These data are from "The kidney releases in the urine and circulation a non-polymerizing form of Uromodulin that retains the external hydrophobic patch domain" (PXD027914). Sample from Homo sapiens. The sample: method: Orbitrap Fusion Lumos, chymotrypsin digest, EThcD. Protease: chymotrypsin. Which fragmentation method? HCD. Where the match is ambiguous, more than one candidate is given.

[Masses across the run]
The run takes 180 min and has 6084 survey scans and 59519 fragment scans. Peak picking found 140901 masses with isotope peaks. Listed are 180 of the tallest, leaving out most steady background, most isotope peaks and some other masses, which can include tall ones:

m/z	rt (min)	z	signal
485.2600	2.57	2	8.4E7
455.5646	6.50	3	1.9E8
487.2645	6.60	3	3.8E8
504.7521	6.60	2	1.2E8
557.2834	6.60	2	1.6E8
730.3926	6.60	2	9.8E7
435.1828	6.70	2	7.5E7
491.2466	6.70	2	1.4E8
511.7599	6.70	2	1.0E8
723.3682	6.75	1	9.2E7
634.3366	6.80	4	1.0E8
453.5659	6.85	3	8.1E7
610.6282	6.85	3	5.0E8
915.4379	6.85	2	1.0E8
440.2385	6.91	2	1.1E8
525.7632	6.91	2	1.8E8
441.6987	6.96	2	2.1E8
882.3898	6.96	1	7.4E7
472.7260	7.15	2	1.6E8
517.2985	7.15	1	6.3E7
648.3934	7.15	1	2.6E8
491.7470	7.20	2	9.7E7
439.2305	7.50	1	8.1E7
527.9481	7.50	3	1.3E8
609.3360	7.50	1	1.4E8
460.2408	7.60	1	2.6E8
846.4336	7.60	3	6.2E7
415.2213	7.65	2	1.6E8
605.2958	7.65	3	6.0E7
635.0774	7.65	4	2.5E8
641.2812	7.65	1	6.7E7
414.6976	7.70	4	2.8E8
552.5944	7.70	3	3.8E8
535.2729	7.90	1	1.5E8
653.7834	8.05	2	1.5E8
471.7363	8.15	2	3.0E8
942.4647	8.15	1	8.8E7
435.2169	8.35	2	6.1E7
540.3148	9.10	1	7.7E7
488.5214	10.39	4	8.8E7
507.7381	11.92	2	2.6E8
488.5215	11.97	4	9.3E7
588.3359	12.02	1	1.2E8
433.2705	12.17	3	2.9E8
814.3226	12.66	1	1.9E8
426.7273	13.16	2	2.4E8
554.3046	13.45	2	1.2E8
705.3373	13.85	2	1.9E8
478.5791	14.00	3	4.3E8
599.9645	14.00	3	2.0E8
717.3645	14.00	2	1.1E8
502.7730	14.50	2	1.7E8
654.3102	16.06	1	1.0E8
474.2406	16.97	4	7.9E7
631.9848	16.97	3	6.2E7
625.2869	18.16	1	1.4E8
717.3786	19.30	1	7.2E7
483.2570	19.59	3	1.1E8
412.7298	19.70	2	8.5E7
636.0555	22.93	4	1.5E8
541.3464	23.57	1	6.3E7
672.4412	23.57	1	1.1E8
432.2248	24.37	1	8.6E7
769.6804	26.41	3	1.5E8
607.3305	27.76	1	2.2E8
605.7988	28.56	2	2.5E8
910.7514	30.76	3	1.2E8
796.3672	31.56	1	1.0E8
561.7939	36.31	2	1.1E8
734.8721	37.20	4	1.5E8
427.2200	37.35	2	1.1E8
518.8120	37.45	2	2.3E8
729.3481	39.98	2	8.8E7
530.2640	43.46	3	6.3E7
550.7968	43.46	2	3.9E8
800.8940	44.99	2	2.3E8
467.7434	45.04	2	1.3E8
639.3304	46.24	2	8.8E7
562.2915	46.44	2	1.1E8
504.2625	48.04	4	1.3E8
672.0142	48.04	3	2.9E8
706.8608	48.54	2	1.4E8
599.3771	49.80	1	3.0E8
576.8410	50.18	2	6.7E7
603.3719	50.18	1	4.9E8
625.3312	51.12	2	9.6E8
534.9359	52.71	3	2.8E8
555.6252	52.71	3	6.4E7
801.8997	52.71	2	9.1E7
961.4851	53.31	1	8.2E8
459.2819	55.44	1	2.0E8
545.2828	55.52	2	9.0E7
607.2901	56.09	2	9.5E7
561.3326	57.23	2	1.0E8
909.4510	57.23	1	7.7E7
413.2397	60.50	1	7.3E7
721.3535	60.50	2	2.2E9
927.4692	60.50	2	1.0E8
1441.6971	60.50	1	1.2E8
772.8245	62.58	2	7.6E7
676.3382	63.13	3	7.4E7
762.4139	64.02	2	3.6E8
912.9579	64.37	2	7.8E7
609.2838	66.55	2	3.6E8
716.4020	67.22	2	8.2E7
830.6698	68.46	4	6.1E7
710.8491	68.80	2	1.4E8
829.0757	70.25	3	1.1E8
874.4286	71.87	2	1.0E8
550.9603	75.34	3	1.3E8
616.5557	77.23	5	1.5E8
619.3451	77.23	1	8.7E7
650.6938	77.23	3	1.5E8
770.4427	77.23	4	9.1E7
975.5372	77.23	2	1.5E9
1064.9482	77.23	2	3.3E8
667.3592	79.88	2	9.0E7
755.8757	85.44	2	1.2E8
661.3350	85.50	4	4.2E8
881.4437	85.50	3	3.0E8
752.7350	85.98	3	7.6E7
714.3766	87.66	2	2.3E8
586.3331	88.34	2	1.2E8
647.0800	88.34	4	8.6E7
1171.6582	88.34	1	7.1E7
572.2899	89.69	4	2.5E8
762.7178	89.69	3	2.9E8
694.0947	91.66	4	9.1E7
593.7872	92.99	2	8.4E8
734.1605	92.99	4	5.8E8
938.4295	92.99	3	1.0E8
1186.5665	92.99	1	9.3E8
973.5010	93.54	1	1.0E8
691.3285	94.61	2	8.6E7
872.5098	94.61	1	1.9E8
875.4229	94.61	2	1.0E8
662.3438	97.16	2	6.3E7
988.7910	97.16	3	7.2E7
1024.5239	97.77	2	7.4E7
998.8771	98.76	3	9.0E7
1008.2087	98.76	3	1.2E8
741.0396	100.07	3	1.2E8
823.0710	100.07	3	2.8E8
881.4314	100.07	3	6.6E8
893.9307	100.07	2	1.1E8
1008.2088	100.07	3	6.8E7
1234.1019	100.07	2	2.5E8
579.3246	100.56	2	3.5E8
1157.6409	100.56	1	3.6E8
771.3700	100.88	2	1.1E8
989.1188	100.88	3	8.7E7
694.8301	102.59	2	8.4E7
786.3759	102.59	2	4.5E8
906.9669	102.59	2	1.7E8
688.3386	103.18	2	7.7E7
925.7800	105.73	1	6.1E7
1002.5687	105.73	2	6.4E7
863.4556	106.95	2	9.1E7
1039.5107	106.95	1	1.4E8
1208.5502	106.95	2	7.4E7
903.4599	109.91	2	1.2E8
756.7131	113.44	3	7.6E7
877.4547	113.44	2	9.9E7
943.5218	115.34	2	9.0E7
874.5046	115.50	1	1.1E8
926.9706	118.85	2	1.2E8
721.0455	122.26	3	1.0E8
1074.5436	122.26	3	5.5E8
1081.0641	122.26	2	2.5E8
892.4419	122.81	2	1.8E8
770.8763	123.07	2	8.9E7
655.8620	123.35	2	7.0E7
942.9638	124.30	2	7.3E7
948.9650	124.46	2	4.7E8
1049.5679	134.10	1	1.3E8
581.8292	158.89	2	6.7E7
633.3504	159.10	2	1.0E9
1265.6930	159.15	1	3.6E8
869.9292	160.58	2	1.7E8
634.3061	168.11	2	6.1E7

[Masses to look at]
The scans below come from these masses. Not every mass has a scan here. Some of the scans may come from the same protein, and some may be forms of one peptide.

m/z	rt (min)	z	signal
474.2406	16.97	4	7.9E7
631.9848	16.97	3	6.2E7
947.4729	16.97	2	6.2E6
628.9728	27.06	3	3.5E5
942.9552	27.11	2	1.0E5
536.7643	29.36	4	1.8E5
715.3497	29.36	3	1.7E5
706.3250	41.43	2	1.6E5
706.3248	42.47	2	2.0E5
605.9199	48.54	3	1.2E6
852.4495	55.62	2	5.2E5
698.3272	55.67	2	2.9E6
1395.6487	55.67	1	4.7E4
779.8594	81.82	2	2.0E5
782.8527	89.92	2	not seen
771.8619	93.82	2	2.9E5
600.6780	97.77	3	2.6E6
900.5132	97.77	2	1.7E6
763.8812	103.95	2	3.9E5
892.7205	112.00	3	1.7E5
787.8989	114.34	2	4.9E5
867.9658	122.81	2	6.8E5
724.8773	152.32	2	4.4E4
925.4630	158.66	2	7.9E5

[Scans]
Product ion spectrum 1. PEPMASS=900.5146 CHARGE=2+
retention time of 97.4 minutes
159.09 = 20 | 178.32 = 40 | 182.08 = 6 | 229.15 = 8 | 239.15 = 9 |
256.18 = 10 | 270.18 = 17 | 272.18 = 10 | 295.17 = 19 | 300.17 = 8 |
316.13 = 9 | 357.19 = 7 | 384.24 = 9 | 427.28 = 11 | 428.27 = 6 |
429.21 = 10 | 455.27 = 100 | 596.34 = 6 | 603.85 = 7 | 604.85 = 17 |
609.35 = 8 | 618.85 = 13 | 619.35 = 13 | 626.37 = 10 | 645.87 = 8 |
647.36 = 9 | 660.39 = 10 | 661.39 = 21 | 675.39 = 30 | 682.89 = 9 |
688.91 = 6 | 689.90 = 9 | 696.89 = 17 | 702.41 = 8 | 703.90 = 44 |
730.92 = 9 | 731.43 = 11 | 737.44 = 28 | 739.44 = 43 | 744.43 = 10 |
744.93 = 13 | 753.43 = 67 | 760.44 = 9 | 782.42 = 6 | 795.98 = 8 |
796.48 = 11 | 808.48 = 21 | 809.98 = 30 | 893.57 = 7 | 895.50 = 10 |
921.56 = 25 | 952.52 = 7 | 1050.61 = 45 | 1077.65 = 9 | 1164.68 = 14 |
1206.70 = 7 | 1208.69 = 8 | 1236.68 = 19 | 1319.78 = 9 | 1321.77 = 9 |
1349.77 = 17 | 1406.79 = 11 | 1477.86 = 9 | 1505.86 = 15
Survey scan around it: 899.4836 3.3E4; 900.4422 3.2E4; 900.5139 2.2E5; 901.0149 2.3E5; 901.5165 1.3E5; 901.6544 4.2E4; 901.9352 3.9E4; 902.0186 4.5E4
Fragment assignments: Imm-W 159.09 | y1 182.08 | b2-NH3 239.15 | b2 256.18 | y2 295.17 | internal-WIG 357.19 | b3 384.24 | a4 427.28 | internal-LEW 429.21 | b4 455.27 | y10^2 596.34 | b6 609.35 | b13^2 696.89 | b7 737.44 | b14-H2O^2 744.43 | b14-H2O^2 iso1 744.93 | b14^2 753.43 | b15^2 809.98 | a14 1477.86 | b14 1505.86
ID: VRQAPGKGLEWIGIIY - 0.99

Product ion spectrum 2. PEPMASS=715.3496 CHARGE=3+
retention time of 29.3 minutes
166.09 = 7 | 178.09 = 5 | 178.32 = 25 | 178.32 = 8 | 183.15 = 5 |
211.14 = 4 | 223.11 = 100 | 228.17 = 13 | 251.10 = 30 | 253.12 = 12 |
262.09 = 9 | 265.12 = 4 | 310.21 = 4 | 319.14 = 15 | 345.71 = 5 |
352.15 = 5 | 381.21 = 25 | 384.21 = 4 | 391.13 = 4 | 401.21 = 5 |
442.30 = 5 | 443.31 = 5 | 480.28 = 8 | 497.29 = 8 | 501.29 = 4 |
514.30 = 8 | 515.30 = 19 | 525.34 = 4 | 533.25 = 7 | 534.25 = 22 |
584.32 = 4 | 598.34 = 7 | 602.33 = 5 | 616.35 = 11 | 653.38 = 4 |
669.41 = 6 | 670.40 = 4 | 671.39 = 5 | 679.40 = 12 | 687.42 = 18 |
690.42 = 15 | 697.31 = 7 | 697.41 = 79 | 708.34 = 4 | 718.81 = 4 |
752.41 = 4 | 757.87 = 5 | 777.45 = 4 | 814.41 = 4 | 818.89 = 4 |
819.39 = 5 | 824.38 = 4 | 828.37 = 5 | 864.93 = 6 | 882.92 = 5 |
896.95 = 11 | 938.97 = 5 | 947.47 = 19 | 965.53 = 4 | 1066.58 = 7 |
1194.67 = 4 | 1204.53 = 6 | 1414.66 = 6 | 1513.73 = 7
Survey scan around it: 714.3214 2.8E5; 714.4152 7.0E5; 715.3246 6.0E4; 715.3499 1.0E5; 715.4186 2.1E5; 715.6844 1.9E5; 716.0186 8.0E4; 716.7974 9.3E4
Fragment assignments: y1 166.09 | internal-PI-CO 183.15 | internal-PI 211.14 | a2 223.11 | internal-VK 228.17 | b2 251.10 | y2 253.12 | internal-TC[Carbamidomethyl] 262.09 | internal-YT 265.12 | internal-PIV 310.21 | y6^2 345.71 | b3 352.15 | y3 381.21 | internal-TC[Carbamidomethyl]E 391.13 | y4 480.28 | internal-PIVKS 525.34 | y6 690.42 | b13-H2O^2 718.81 | y14^2 752.41 | y7 777.45 | b15-NH3^2 824.38 | y16^2 896.95 | y17^2 947.47 | y9 965.53 | y10 1066.58 | y11 1194.67
ID: SYTC[Carbamidomethyl]EATHKTSTSPIVKSF - 0.99

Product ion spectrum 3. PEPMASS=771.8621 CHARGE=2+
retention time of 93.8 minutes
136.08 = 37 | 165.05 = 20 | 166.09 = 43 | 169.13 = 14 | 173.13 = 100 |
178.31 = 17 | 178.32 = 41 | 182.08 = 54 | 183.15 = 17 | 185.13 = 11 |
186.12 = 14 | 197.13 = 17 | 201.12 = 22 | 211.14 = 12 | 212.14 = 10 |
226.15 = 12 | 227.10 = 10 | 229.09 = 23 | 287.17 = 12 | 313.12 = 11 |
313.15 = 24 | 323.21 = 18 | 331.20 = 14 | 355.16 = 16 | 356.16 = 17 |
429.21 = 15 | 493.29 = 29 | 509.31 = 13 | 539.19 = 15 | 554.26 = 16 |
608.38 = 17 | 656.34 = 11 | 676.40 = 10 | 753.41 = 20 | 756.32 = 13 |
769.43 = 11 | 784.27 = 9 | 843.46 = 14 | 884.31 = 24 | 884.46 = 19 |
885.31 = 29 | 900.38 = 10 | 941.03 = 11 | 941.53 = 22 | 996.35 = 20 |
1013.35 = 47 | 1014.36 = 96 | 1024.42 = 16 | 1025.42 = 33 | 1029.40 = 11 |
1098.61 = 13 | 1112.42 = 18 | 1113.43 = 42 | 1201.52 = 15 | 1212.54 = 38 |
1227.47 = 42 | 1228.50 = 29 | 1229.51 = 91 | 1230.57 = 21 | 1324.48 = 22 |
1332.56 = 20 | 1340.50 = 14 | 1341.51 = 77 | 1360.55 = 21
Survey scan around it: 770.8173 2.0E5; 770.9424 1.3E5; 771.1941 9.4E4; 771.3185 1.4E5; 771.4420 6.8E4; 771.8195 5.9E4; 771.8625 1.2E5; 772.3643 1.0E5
Fragment assignments: y1 166.09 | b2-H2O 212.14 | y2 313.15 | b3 331.20 | b6 656.34 | b7 769.43 | b8 884.46 | b12 1230.57
ID: KTTPPMLDSDGSFF - 0.90
From: Immunoglobulin heavy constant gamma 2 (IGHG2, P01859)

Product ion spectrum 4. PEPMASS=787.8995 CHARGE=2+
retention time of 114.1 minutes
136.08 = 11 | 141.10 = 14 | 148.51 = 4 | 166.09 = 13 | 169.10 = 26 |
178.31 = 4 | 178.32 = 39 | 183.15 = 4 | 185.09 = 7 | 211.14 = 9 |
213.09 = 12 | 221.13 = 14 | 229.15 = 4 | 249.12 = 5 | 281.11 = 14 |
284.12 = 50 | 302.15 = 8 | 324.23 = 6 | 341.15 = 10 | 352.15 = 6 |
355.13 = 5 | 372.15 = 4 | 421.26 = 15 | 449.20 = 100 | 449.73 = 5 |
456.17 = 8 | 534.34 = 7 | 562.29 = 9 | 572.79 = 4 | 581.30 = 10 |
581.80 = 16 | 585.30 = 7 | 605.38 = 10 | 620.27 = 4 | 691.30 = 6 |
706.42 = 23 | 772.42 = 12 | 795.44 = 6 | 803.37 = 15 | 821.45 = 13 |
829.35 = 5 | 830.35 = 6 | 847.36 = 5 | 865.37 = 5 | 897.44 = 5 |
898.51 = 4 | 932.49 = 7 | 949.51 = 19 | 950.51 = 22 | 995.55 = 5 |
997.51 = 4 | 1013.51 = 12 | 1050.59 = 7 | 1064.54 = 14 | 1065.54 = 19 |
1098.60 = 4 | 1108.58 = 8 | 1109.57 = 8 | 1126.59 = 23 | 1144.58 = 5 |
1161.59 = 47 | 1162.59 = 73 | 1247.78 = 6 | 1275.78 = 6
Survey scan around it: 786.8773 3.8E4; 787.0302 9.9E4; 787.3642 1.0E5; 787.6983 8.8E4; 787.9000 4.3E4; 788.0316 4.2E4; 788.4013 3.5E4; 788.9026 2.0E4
Fragment assignments: y1 166.09 | y2 281.11 | internal-PAD 284.12 | internal-PLL 324.23 | b3-NH3 341.15 | y3 352.15 | y4 449.20 | y5 562.29 | b5 585.30 | y7 772.42 | b7 803.37 | b9 1013.51 | a10 1098.60 | b10-H2O 1108.58 | b10-NH3 1109.57 | b10 1126.59
ID: NN[Deamidated]KNLSMPLLPADF - 0.50; or N[Deamidated]NKNLSMPLLPADF - 0.45
The doubt is over which residue is modified.
From: Heparin cofactor 2 (SERPIND1, P05546)

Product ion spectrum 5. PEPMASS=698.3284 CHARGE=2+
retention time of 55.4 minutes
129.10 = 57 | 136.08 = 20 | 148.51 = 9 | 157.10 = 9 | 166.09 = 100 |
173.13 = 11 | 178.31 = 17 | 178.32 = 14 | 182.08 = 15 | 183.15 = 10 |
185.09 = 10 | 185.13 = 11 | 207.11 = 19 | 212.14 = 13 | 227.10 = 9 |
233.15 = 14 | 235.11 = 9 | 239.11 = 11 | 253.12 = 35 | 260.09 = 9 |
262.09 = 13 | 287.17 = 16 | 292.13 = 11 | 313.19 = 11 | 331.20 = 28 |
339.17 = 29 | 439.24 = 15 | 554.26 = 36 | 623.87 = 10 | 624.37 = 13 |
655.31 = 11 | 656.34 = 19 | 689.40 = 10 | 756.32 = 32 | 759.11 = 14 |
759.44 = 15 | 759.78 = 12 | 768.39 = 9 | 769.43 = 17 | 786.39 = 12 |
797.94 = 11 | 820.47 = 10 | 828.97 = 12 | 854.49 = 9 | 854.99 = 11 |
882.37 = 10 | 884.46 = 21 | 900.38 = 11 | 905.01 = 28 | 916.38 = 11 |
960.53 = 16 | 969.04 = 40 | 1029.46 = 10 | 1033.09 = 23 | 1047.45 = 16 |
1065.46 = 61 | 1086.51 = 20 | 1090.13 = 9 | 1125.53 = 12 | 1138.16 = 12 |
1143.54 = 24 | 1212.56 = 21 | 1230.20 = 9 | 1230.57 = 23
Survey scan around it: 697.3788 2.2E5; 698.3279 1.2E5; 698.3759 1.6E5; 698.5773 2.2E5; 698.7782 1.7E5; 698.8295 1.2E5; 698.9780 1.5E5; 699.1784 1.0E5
Against scan 3, the neutral mass is about 147.07 Da lighter. The peaks in common include scan 3's b3, b6, b7, b8, b12 and y1.
Fragment assignments: y1 166.09 | b2-H2O 212.14 | y2-H2O 235.11 | y2 253.12 | internal-SDG 260.09 | y3-H2O 292.13 | b3-H2O 313.19 | b3 331.20 | internal-PPML 439.24 | internal-PPMLD 554.26 | b6 656.34 | b7 769.43 | b8 884.46 | y10-H2O 1047.45 | y10 1065.46 | b10 1086.51 | b11-H2O 1125.53 | b11 1143.54 | b12-H2O 1212.56 | b12 1230.57
ID: KTTPPMLDSDGSF - 0.99
From: Immunoglobulin heavy constant gamma 2 (IGHG2, P01859)

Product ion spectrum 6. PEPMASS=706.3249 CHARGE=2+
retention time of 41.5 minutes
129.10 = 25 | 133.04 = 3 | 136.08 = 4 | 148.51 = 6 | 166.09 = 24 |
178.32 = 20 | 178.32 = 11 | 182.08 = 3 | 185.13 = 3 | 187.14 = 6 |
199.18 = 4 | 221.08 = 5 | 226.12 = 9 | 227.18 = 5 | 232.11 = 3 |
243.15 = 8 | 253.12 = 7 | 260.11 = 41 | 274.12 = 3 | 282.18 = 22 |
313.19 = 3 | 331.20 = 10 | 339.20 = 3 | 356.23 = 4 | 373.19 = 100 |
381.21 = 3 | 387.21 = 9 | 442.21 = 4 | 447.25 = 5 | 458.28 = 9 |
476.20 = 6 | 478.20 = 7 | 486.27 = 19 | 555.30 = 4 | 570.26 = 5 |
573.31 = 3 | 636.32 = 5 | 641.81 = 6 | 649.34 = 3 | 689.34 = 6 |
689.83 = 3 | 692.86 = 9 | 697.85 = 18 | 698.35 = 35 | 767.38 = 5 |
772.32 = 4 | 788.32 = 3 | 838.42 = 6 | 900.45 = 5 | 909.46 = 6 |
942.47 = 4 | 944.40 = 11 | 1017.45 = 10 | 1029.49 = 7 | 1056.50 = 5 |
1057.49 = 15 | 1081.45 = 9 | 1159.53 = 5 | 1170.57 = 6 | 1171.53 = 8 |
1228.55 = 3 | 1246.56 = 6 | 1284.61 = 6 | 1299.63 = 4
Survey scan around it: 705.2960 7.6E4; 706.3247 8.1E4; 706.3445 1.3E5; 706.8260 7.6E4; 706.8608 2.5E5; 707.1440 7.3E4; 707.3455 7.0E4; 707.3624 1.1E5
Compared with scan 5, the neutral mass is about 15.99 Da heavier. Shared peaks include that scan's b3, y1 and y2. Moved by the same mass: scan 5's b8 to 900.45, b11 to 1159.53, b12 to 1246.56, y10 to 1081.45.
Fragment assignments: y1 166.09 | y2 253.12 | b3-H2O 313.19 | b3 331.20 | b8-NH3^2 442.21 | b8 900.45 | y10-CH4SO 1017.45 | y10 1081.45 | b11 1159.53 | b12-H2O 1228.55 | b12 1246.56
ID: KTTPPM[Oxidation]LDSDGSF - 0.90
From: Immunoglobulin heavy constant gamma 2 (IGHG2, P01859)

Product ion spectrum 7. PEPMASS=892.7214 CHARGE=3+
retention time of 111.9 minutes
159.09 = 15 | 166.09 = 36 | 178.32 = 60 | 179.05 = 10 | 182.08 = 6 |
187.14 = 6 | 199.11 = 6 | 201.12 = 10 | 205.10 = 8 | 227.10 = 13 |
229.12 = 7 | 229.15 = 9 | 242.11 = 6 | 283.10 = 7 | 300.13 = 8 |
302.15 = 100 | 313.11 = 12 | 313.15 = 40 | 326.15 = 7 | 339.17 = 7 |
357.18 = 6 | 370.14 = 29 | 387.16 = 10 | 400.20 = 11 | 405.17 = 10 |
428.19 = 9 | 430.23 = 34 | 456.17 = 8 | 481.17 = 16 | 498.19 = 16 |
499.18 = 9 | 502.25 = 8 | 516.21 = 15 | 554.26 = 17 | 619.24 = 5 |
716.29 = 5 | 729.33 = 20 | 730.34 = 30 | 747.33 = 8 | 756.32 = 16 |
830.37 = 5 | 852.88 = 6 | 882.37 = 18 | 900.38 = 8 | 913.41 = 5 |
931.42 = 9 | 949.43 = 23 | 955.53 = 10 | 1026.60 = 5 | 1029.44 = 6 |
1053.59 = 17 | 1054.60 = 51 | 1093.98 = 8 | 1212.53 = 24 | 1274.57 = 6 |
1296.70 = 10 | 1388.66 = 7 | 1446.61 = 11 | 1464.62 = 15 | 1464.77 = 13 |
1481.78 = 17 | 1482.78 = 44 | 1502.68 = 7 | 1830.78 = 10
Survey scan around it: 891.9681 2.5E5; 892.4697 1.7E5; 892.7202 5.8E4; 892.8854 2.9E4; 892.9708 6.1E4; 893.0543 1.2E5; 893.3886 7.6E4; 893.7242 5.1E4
Fragment assignments: y1 166.09 | internal-NGQ 300.13 | b3-H2O 313.11 | y2 313.15 | internal-PPM 326.15 | b4-H2O 370.14 | internal-SNGQ 387.16 | internal-PEN[Deamidated]N 456.17 | b5-H2O 498.19 | b5-NH3 499.18 | b5 516.21 | internal-PPMLD 554.26 | internal-PEN[Deamidated]NY 619.24 | internal-PEN[Deamidated]NYK 747.33 | y11 1212.53 | b13-H2O 1446.61 | b13 1464.62
ID: ESNGQPEN[Deamidated]NYKTTPPMLDSDGSFF - 0.30; or ESNGQPENN[Deamidated]YKTTPPMLDSDGSFF - 0.30
From: Immunoglobulin heavy constant gamma 2 (IGHG2, P01859), if the peptide is right

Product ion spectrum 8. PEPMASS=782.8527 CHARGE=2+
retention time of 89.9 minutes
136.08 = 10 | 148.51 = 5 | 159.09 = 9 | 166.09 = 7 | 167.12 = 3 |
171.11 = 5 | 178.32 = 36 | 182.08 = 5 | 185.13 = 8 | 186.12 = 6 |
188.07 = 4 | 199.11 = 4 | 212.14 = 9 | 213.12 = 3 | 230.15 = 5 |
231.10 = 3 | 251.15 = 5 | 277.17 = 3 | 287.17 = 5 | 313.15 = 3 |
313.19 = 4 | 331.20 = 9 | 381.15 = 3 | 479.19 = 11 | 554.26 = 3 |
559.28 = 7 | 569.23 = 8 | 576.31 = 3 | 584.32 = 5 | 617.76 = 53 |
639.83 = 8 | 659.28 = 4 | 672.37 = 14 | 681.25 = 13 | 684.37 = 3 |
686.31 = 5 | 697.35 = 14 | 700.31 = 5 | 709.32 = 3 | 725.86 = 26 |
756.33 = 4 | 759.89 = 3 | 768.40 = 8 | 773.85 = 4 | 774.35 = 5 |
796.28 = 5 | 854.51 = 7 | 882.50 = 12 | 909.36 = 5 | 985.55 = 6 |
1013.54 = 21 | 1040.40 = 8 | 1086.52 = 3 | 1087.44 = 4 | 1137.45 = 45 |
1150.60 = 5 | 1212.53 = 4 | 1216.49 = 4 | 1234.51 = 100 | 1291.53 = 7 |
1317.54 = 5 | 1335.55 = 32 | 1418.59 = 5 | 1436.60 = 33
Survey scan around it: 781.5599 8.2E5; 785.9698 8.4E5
Fragment assignments: no ion series assigned
ID: unidentified

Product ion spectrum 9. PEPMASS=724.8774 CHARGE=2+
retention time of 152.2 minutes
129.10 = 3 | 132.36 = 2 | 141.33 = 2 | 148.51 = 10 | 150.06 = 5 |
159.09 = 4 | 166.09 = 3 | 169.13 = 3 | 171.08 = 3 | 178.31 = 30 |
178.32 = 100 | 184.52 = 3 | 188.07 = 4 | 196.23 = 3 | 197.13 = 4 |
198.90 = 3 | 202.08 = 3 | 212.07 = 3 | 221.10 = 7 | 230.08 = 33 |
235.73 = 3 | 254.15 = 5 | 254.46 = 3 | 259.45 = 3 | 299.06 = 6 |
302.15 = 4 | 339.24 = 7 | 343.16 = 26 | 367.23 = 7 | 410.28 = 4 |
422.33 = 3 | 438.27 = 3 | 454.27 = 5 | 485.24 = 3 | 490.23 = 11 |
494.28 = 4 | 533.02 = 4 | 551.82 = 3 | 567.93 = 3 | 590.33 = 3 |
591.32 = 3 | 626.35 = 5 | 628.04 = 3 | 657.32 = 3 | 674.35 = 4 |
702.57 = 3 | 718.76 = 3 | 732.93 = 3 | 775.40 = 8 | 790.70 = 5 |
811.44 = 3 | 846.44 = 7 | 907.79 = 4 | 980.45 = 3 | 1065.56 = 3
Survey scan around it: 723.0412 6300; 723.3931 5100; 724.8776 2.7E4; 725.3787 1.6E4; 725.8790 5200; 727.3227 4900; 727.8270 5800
Fragment assignments: y1 150.06 | a2 202.08 | b2-H2O 212.07 | y2 221.10 | b2 230.08 | internal-PVG 254.15 | b3 343.16 | internal-PVGI 367.23 | internal-PVGIS 454.27 | b4 490.23 | b6-NH3 657.32 | b6 674.35 | y8 775.40 | y9 846.44
ID: DNIFIAPVGISTAM - 0.99
From: Heparin cofactor 2 (SERPIND1, P05546)

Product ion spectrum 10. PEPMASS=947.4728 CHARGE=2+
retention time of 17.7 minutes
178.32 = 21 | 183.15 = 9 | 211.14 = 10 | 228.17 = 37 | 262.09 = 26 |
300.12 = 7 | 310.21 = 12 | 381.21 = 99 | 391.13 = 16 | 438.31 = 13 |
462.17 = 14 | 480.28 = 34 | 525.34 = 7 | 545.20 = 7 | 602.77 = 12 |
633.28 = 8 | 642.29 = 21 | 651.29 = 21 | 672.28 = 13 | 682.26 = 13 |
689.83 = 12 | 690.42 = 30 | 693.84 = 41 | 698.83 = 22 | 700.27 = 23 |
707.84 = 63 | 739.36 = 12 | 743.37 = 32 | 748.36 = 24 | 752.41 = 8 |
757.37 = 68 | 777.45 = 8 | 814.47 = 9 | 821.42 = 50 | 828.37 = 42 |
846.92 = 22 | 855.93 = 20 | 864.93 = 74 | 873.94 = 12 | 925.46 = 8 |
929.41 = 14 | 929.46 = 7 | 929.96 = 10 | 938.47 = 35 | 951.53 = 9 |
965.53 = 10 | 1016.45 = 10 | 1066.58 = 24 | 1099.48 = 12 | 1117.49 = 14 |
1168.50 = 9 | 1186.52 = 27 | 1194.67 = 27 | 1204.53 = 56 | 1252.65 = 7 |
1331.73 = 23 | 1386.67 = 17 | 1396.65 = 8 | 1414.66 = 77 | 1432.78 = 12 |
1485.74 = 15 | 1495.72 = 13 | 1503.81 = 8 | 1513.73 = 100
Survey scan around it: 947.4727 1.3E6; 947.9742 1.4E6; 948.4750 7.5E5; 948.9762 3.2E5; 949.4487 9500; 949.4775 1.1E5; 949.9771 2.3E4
Against scan 2, this peptide measures about 250.10 Da lighter. Recurring here: scan 2's y3, y4, y6, y7, y9, y10, y11 and y14^2.
Fragment assignments: internal-PI-CO 183.15 | internal-PI 211.14 | internal-VK 228.17 | b2 262.09 | internal-PIV 310.21 | y3 381.21 | b3 391.13 | internal-PIVK 438.31 | b4 462.17 | y4 480.28 | internal-PIVKS 525.34 | b5-H2O 545.20 | b11^2 602.77 | b12-H2O^2 642.29 | b12^2 651.29 | a6 672.28 | b6-H2O 682.26 | y6 690.42 | b13-H2O^2 698.83 | b6 700.27 | b13^2 707.84 | b14-H2O^2 748.36 | y14^2 752.41 | b14^2 757.37 | y7 777.45 | b15^2 821.42 | b7 828.37 | b16-H2O^2 855.93 | b16^2 864.93 | b8 929.41 | p-H2O^2 938.47 | y9 965.53 | b9 1016.45 | y10 1066.58 | b10-H2O 1099.48 | b10 1117.49 | b11-H2O 1186.52 | y11 1194.67 | b11 1204.53 | y12 1331.73 | a13 1386.67 | b13-H2O 1396.65 | b13 1414.66 | y13 1432.78 | a14 1485.74 | b14-H2O 1495.72 | y14 1503.81 | b14 1513.73
ID: TC[Carbamidomethyl]EATHKTSTSPIVKSF - 0.99

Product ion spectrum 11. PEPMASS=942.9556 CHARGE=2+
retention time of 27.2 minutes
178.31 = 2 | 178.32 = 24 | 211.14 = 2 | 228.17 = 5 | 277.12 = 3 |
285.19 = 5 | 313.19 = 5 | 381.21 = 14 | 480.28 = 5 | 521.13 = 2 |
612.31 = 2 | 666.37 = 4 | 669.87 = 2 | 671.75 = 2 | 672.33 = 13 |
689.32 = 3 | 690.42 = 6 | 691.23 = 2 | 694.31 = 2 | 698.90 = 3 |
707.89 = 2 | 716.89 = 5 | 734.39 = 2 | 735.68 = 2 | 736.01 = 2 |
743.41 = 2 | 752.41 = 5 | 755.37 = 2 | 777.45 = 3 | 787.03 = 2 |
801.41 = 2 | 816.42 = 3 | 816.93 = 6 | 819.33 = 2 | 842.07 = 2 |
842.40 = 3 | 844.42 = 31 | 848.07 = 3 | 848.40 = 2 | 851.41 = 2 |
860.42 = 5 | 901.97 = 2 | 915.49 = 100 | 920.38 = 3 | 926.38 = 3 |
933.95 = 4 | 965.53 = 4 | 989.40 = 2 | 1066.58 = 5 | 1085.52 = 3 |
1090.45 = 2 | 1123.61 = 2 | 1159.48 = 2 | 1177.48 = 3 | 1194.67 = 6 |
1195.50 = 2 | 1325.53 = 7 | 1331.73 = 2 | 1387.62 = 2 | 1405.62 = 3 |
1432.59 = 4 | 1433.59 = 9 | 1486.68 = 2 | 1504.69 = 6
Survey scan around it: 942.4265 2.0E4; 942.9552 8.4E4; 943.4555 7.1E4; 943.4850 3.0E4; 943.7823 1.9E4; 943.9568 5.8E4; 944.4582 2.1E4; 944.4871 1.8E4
Against scan 10, this peptide measures about 9.03 Da lighter. The peaks in common include that scan's y4, y6, y7, y9, y10, y11, y12 and y14^2. Shifted by that mass: that scan's b6 to 691.23, b7 to 819.33, b8 to 920.38, b11 to 1195.50, b13 to 1405.62.
Fragment assignments: y3 381.21 | y4 480.28 | y12^2 666.37 | y6 690.42 | b6 691.23 | b13-H2O^2 694.31 | y13-H2O^2 707.89 | y13^2 716.89 | y14-H2O^2 743.41 | y14^2 752.41 | y7 777.45 | y15^2 816.93 | b7 819.33 | b16-H2O^2 851.41 | b16^2 860.42 | b8 920.38 | p-H2O^2 933.95 | y9 965.53 | b9-H2O 989.40 | y10 1066.58 | b10-H2O 1090.45 | b11-H2O 1177.48 | y11 1194.67 | b11 1195.50 | y12 1331.73 | b13-H2O 1387.62 | b13 1405.62 | b14-H2O 1486.68 | b14 1504.69
ID: TC[Trioxidation]EATHKTSTSPIVKSF - 0.90

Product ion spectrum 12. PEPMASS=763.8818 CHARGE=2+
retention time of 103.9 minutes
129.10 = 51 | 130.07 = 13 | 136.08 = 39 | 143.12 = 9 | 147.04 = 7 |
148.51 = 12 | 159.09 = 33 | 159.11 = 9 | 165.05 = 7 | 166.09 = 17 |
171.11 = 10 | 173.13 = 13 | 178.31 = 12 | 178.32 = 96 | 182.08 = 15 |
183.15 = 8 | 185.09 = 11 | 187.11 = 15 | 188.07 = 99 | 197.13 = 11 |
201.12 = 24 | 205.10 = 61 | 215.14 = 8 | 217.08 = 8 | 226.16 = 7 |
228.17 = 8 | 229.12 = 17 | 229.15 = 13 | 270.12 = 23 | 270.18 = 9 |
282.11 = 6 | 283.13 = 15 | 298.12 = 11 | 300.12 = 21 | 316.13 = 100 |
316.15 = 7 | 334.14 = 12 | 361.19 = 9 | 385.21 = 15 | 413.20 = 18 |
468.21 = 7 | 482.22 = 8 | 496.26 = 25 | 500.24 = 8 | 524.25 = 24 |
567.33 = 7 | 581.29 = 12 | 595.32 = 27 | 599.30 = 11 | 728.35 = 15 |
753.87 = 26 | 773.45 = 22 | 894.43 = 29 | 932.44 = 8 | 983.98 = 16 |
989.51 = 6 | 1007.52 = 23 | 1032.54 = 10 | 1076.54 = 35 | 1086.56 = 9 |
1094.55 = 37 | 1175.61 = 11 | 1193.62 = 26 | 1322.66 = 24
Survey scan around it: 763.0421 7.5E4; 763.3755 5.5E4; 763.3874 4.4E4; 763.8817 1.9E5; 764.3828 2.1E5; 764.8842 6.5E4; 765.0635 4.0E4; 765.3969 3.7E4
Fragment assignments: Imm-Y 136.08 | Imm-W 159.09 | y1 205.10 | b2 228.17 | internal-PSD-H2O 282.11 | internal-PSD 300.12 | y2-H2O 316.13 | internal-SDI 316.15 | y2 334.14 | internal-PSDI 413.20 | internal-KGFY 496.26 | internal-PSDIS 500.24 | a5 567.33 | b5 595.32 | internal-PSDISV 599.30 | b8 894.43 | y8 932.44 | b9-H2O 989.51 | b9 1007.52 | b10-H2O 1076.54 | b10 1094.55 | b11-H2O 1175.61 | b11 1193.62 | b12 1322.66
ID: VKGFYPSDISVEW - 0.99
From: Immunoglobulin heavy constant gamma 2 (IGHG2, P01859)

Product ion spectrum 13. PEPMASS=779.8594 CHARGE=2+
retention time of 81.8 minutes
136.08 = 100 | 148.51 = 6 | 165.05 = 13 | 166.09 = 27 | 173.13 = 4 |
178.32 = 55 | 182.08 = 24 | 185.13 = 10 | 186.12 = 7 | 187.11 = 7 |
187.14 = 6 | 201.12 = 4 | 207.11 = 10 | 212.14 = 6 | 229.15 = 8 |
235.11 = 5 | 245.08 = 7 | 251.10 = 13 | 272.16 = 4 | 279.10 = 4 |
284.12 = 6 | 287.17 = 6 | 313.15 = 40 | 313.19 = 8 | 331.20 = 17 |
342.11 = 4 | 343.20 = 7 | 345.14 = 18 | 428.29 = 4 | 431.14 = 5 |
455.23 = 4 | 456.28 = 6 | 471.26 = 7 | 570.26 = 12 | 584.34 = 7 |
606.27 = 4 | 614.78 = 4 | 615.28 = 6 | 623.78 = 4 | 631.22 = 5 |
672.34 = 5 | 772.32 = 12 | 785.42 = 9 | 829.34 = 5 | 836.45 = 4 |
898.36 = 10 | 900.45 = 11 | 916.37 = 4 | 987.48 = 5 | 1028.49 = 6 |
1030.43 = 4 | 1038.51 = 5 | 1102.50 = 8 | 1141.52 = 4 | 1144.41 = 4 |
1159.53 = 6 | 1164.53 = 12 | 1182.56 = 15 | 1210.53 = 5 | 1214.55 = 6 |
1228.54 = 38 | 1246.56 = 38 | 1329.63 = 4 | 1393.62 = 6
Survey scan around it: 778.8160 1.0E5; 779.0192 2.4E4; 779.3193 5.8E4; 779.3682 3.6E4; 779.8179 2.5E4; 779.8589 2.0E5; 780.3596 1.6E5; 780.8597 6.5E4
Relative to scan 3, this peptide measures about 15.99 Da heavier. The peaks in common include scan 3's b3, y1 and y2. Moved by the same mass: scan 3's b6 to 672.34, b7 to 785.42, b8 to 900.45, b12 to 1246.56.
Fragment assignments: y1 166.09 | b2-H2O 212.14 | y2 313.15 | b3-H2O 313.19 | b3 331.20 | internal-PPM[Oxidation]L 455.23 | internal-PPM[Oxidation]LD 570.26 | b12-H2O^2 614.78 | b12-H2O^2 iso1 615.28 | b12^2 623.78 | b6 672.34 | b7 785.42 | b8-CH4SO 836.45 | b8 900.45 | b9 987.48 | b10-CH4SO 1038.51 | b10 1102.50 | b11-H2O 1141.52 | b11 1159.53 | b12-CH4SO 1182.56 | b12 1246.56 | b13-CH4SO 1329.63 | b13 1393.62
ID: KTTPPM[Oxidation]LDSDGSFF - 0.99
From: Immunoglobulin heavy constant gamma 2 (IGHG2, P01859)

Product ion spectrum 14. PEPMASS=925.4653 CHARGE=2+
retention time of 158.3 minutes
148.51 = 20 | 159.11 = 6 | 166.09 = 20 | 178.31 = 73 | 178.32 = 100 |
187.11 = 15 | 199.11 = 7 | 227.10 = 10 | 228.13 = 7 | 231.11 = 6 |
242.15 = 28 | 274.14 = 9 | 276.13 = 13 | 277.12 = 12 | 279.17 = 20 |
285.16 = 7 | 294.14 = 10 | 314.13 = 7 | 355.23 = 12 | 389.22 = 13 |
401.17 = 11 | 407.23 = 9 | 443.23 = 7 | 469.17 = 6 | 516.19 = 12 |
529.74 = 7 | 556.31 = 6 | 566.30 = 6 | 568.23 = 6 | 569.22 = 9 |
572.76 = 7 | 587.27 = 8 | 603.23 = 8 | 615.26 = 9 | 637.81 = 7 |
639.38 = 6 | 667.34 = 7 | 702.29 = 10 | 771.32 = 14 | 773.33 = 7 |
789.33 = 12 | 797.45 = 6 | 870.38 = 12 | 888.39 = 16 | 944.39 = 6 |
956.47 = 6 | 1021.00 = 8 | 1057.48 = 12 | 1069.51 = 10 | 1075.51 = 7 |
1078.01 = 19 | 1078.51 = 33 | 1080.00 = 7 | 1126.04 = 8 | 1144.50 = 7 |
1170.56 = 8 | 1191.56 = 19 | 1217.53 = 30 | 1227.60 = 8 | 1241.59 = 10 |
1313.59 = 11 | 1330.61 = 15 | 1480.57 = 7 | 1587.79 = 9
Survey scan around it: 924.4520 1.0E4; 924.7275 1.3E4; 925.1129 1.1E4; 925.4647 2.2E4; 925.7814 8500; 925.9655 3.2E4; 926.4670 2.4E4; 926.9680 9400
Fragment assignments: a2 159.11 | y1 166.09 | b2 187.11 | b3 274.14 | y2 279.17 | internal-GNI 285.16 | internal-PTD 314.13 | internal-ILQ 355.23 | y3-H2O 389.22 | internal-SPTD 401.17 | y3 407.23 | internal-PTDSD 516.19 | b6 587.27 | internal-PTDSDV 615.26 | b8-H2O 771.32 | b8 789.33 | b9-H2O 870.38 | b9 888.39 | b13 1217.53 | b14-NH3 1313.59 | b14 1330.61
ID: SVSPTDSDVSAGNILQLF - 0.99
From: Heparin cofactor 2 (SERPIND1, P05546)

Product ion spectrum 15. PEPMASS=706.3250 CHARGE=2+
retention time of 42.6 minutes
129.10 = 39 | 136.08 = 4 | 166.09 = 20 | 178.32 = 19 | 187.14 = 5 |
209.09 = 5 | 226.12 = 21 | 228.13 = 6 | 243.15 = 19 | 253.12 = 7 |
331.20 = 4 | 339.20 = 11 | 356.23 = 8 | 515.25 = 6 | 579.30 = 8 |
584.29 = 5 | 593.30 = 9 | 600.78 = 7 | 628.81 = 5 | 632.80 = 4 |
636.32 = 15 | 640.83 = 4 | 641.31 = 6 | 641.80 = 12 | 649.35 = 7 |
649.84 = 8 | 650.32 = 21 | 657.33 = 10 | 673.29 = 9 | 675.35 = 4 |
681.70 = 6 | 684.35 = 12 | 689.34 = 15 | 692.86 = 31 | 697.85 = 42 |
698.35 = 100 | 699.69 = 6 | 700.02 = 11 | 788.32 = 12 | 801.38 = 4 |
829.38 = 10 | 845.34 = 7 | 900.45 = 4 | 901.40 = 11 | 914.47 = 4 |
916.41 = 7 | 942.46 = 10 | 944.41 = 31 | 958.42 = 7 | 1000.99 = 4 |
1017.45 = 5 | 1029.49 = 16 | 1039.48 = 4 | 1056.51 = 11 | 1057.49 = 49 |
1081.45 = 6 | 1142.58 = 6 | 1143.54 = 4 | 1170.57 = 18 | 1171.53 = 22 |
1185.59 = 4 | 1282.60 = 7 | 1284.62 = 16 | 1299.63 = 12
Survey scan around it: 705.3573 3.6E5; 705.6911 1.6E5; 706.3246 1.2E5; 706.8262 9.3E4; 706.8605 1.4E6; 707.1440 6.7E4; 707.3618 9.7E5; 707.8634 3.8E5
Same precursor as scan 6. Shared peaks include scan 6's b3, b8, y1, y2 and y10.
Fragment assignments: y1 166.09 | y2 253.12 | b3 331.20 | b8 900.45 | y10-CH4SO 1017.45 | y10 1081.45
ID: KTTPPM[Oxidation]LDSDGSF - 0.90
From: Immunoglobulin heavy constant gamma 2 (IGHG2, P01859)

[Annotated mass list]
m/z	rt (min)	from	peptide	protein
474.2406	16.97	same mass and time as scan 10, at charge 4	TC[Carbamidomethyl]EATHKTSTSPIVKSF	-
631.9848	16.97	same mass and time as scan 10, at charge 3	TC[Carbamidomethyl]EATHKTSTSPIVKSF	-
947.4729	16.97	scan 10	TC[Carbamidomethyl]EATHKTSTSPIVKSF	-
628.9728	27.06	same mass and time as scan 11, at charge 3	TC[Trioxidation]EATHKTSTSPIVKSF	-
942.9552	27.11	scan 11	TC[Trioxidation]EATHKTSTSPIVKSF	-
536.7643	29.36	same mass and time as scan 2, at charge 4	SYTC[Carbamidomethyl]EATHKTSTSPIVKSF	-
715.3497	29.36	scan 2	SYTC[Carbamidomethyl]EATHKTSTSPIVKSF	-
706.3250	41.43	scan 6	KTTPPM[Oxidation]LDSDGSF	IGHG2
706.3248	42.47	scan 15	KTTPPM[Oxidation]LDSDGSF	IGHG2
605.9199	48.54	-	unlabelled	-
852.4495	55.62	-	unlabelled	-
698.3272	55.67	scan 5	KTTPPMLDSDGSF	IGHG2
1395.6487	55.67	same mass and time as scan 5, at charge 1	KTTPPMLDSDGSF	IGHG2
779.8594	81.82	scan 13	KTTPPM[Oxidation]LDSDGSFF	IGHG2
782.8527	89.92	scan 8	unlabelled	-
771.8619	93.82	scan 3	KTTPPMLDSDGSFF	IGHG2
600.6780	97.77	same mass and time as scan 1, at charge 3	VRQAPGKGLEWIGIIY	-
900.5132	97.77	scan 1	VRQAPGKGLEWIGIIY	-
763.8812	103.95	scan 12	VKGFYPSDISVEW	IGHG2
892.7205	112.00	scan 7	ESNGQPEN[Deamidated]NYKTTPPMLDSDGSFF (only a guess)	IGHG2, if the peptide is right
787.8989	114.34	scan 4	NN[Deamidated]KNLSMPLLPADF (site uncertain)	SERPIND1
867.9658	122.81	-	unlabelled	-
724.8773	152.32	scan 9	DNIFIAPVGISTAM	SERPIND1
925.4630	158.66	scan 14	SVSPTDSDVSAGNILQLF	SERPIND1

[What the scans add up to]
- Scans 3, 5, 6, 12, 13 and 15: 3 peptides of Immunoglobulin heavy constant gamma 2 (IGHG2, P01859). These scans cover residues 248-260 and 271-284 of its 395 residues. Scan 7 may belong here too.
- Scans 4, 9 and 14: 3 peptides of Heparin cofactor 2 (SERPIND1, P05546). These scans cover residues 46-59, 100-117 and 149-162 of its 499 residues.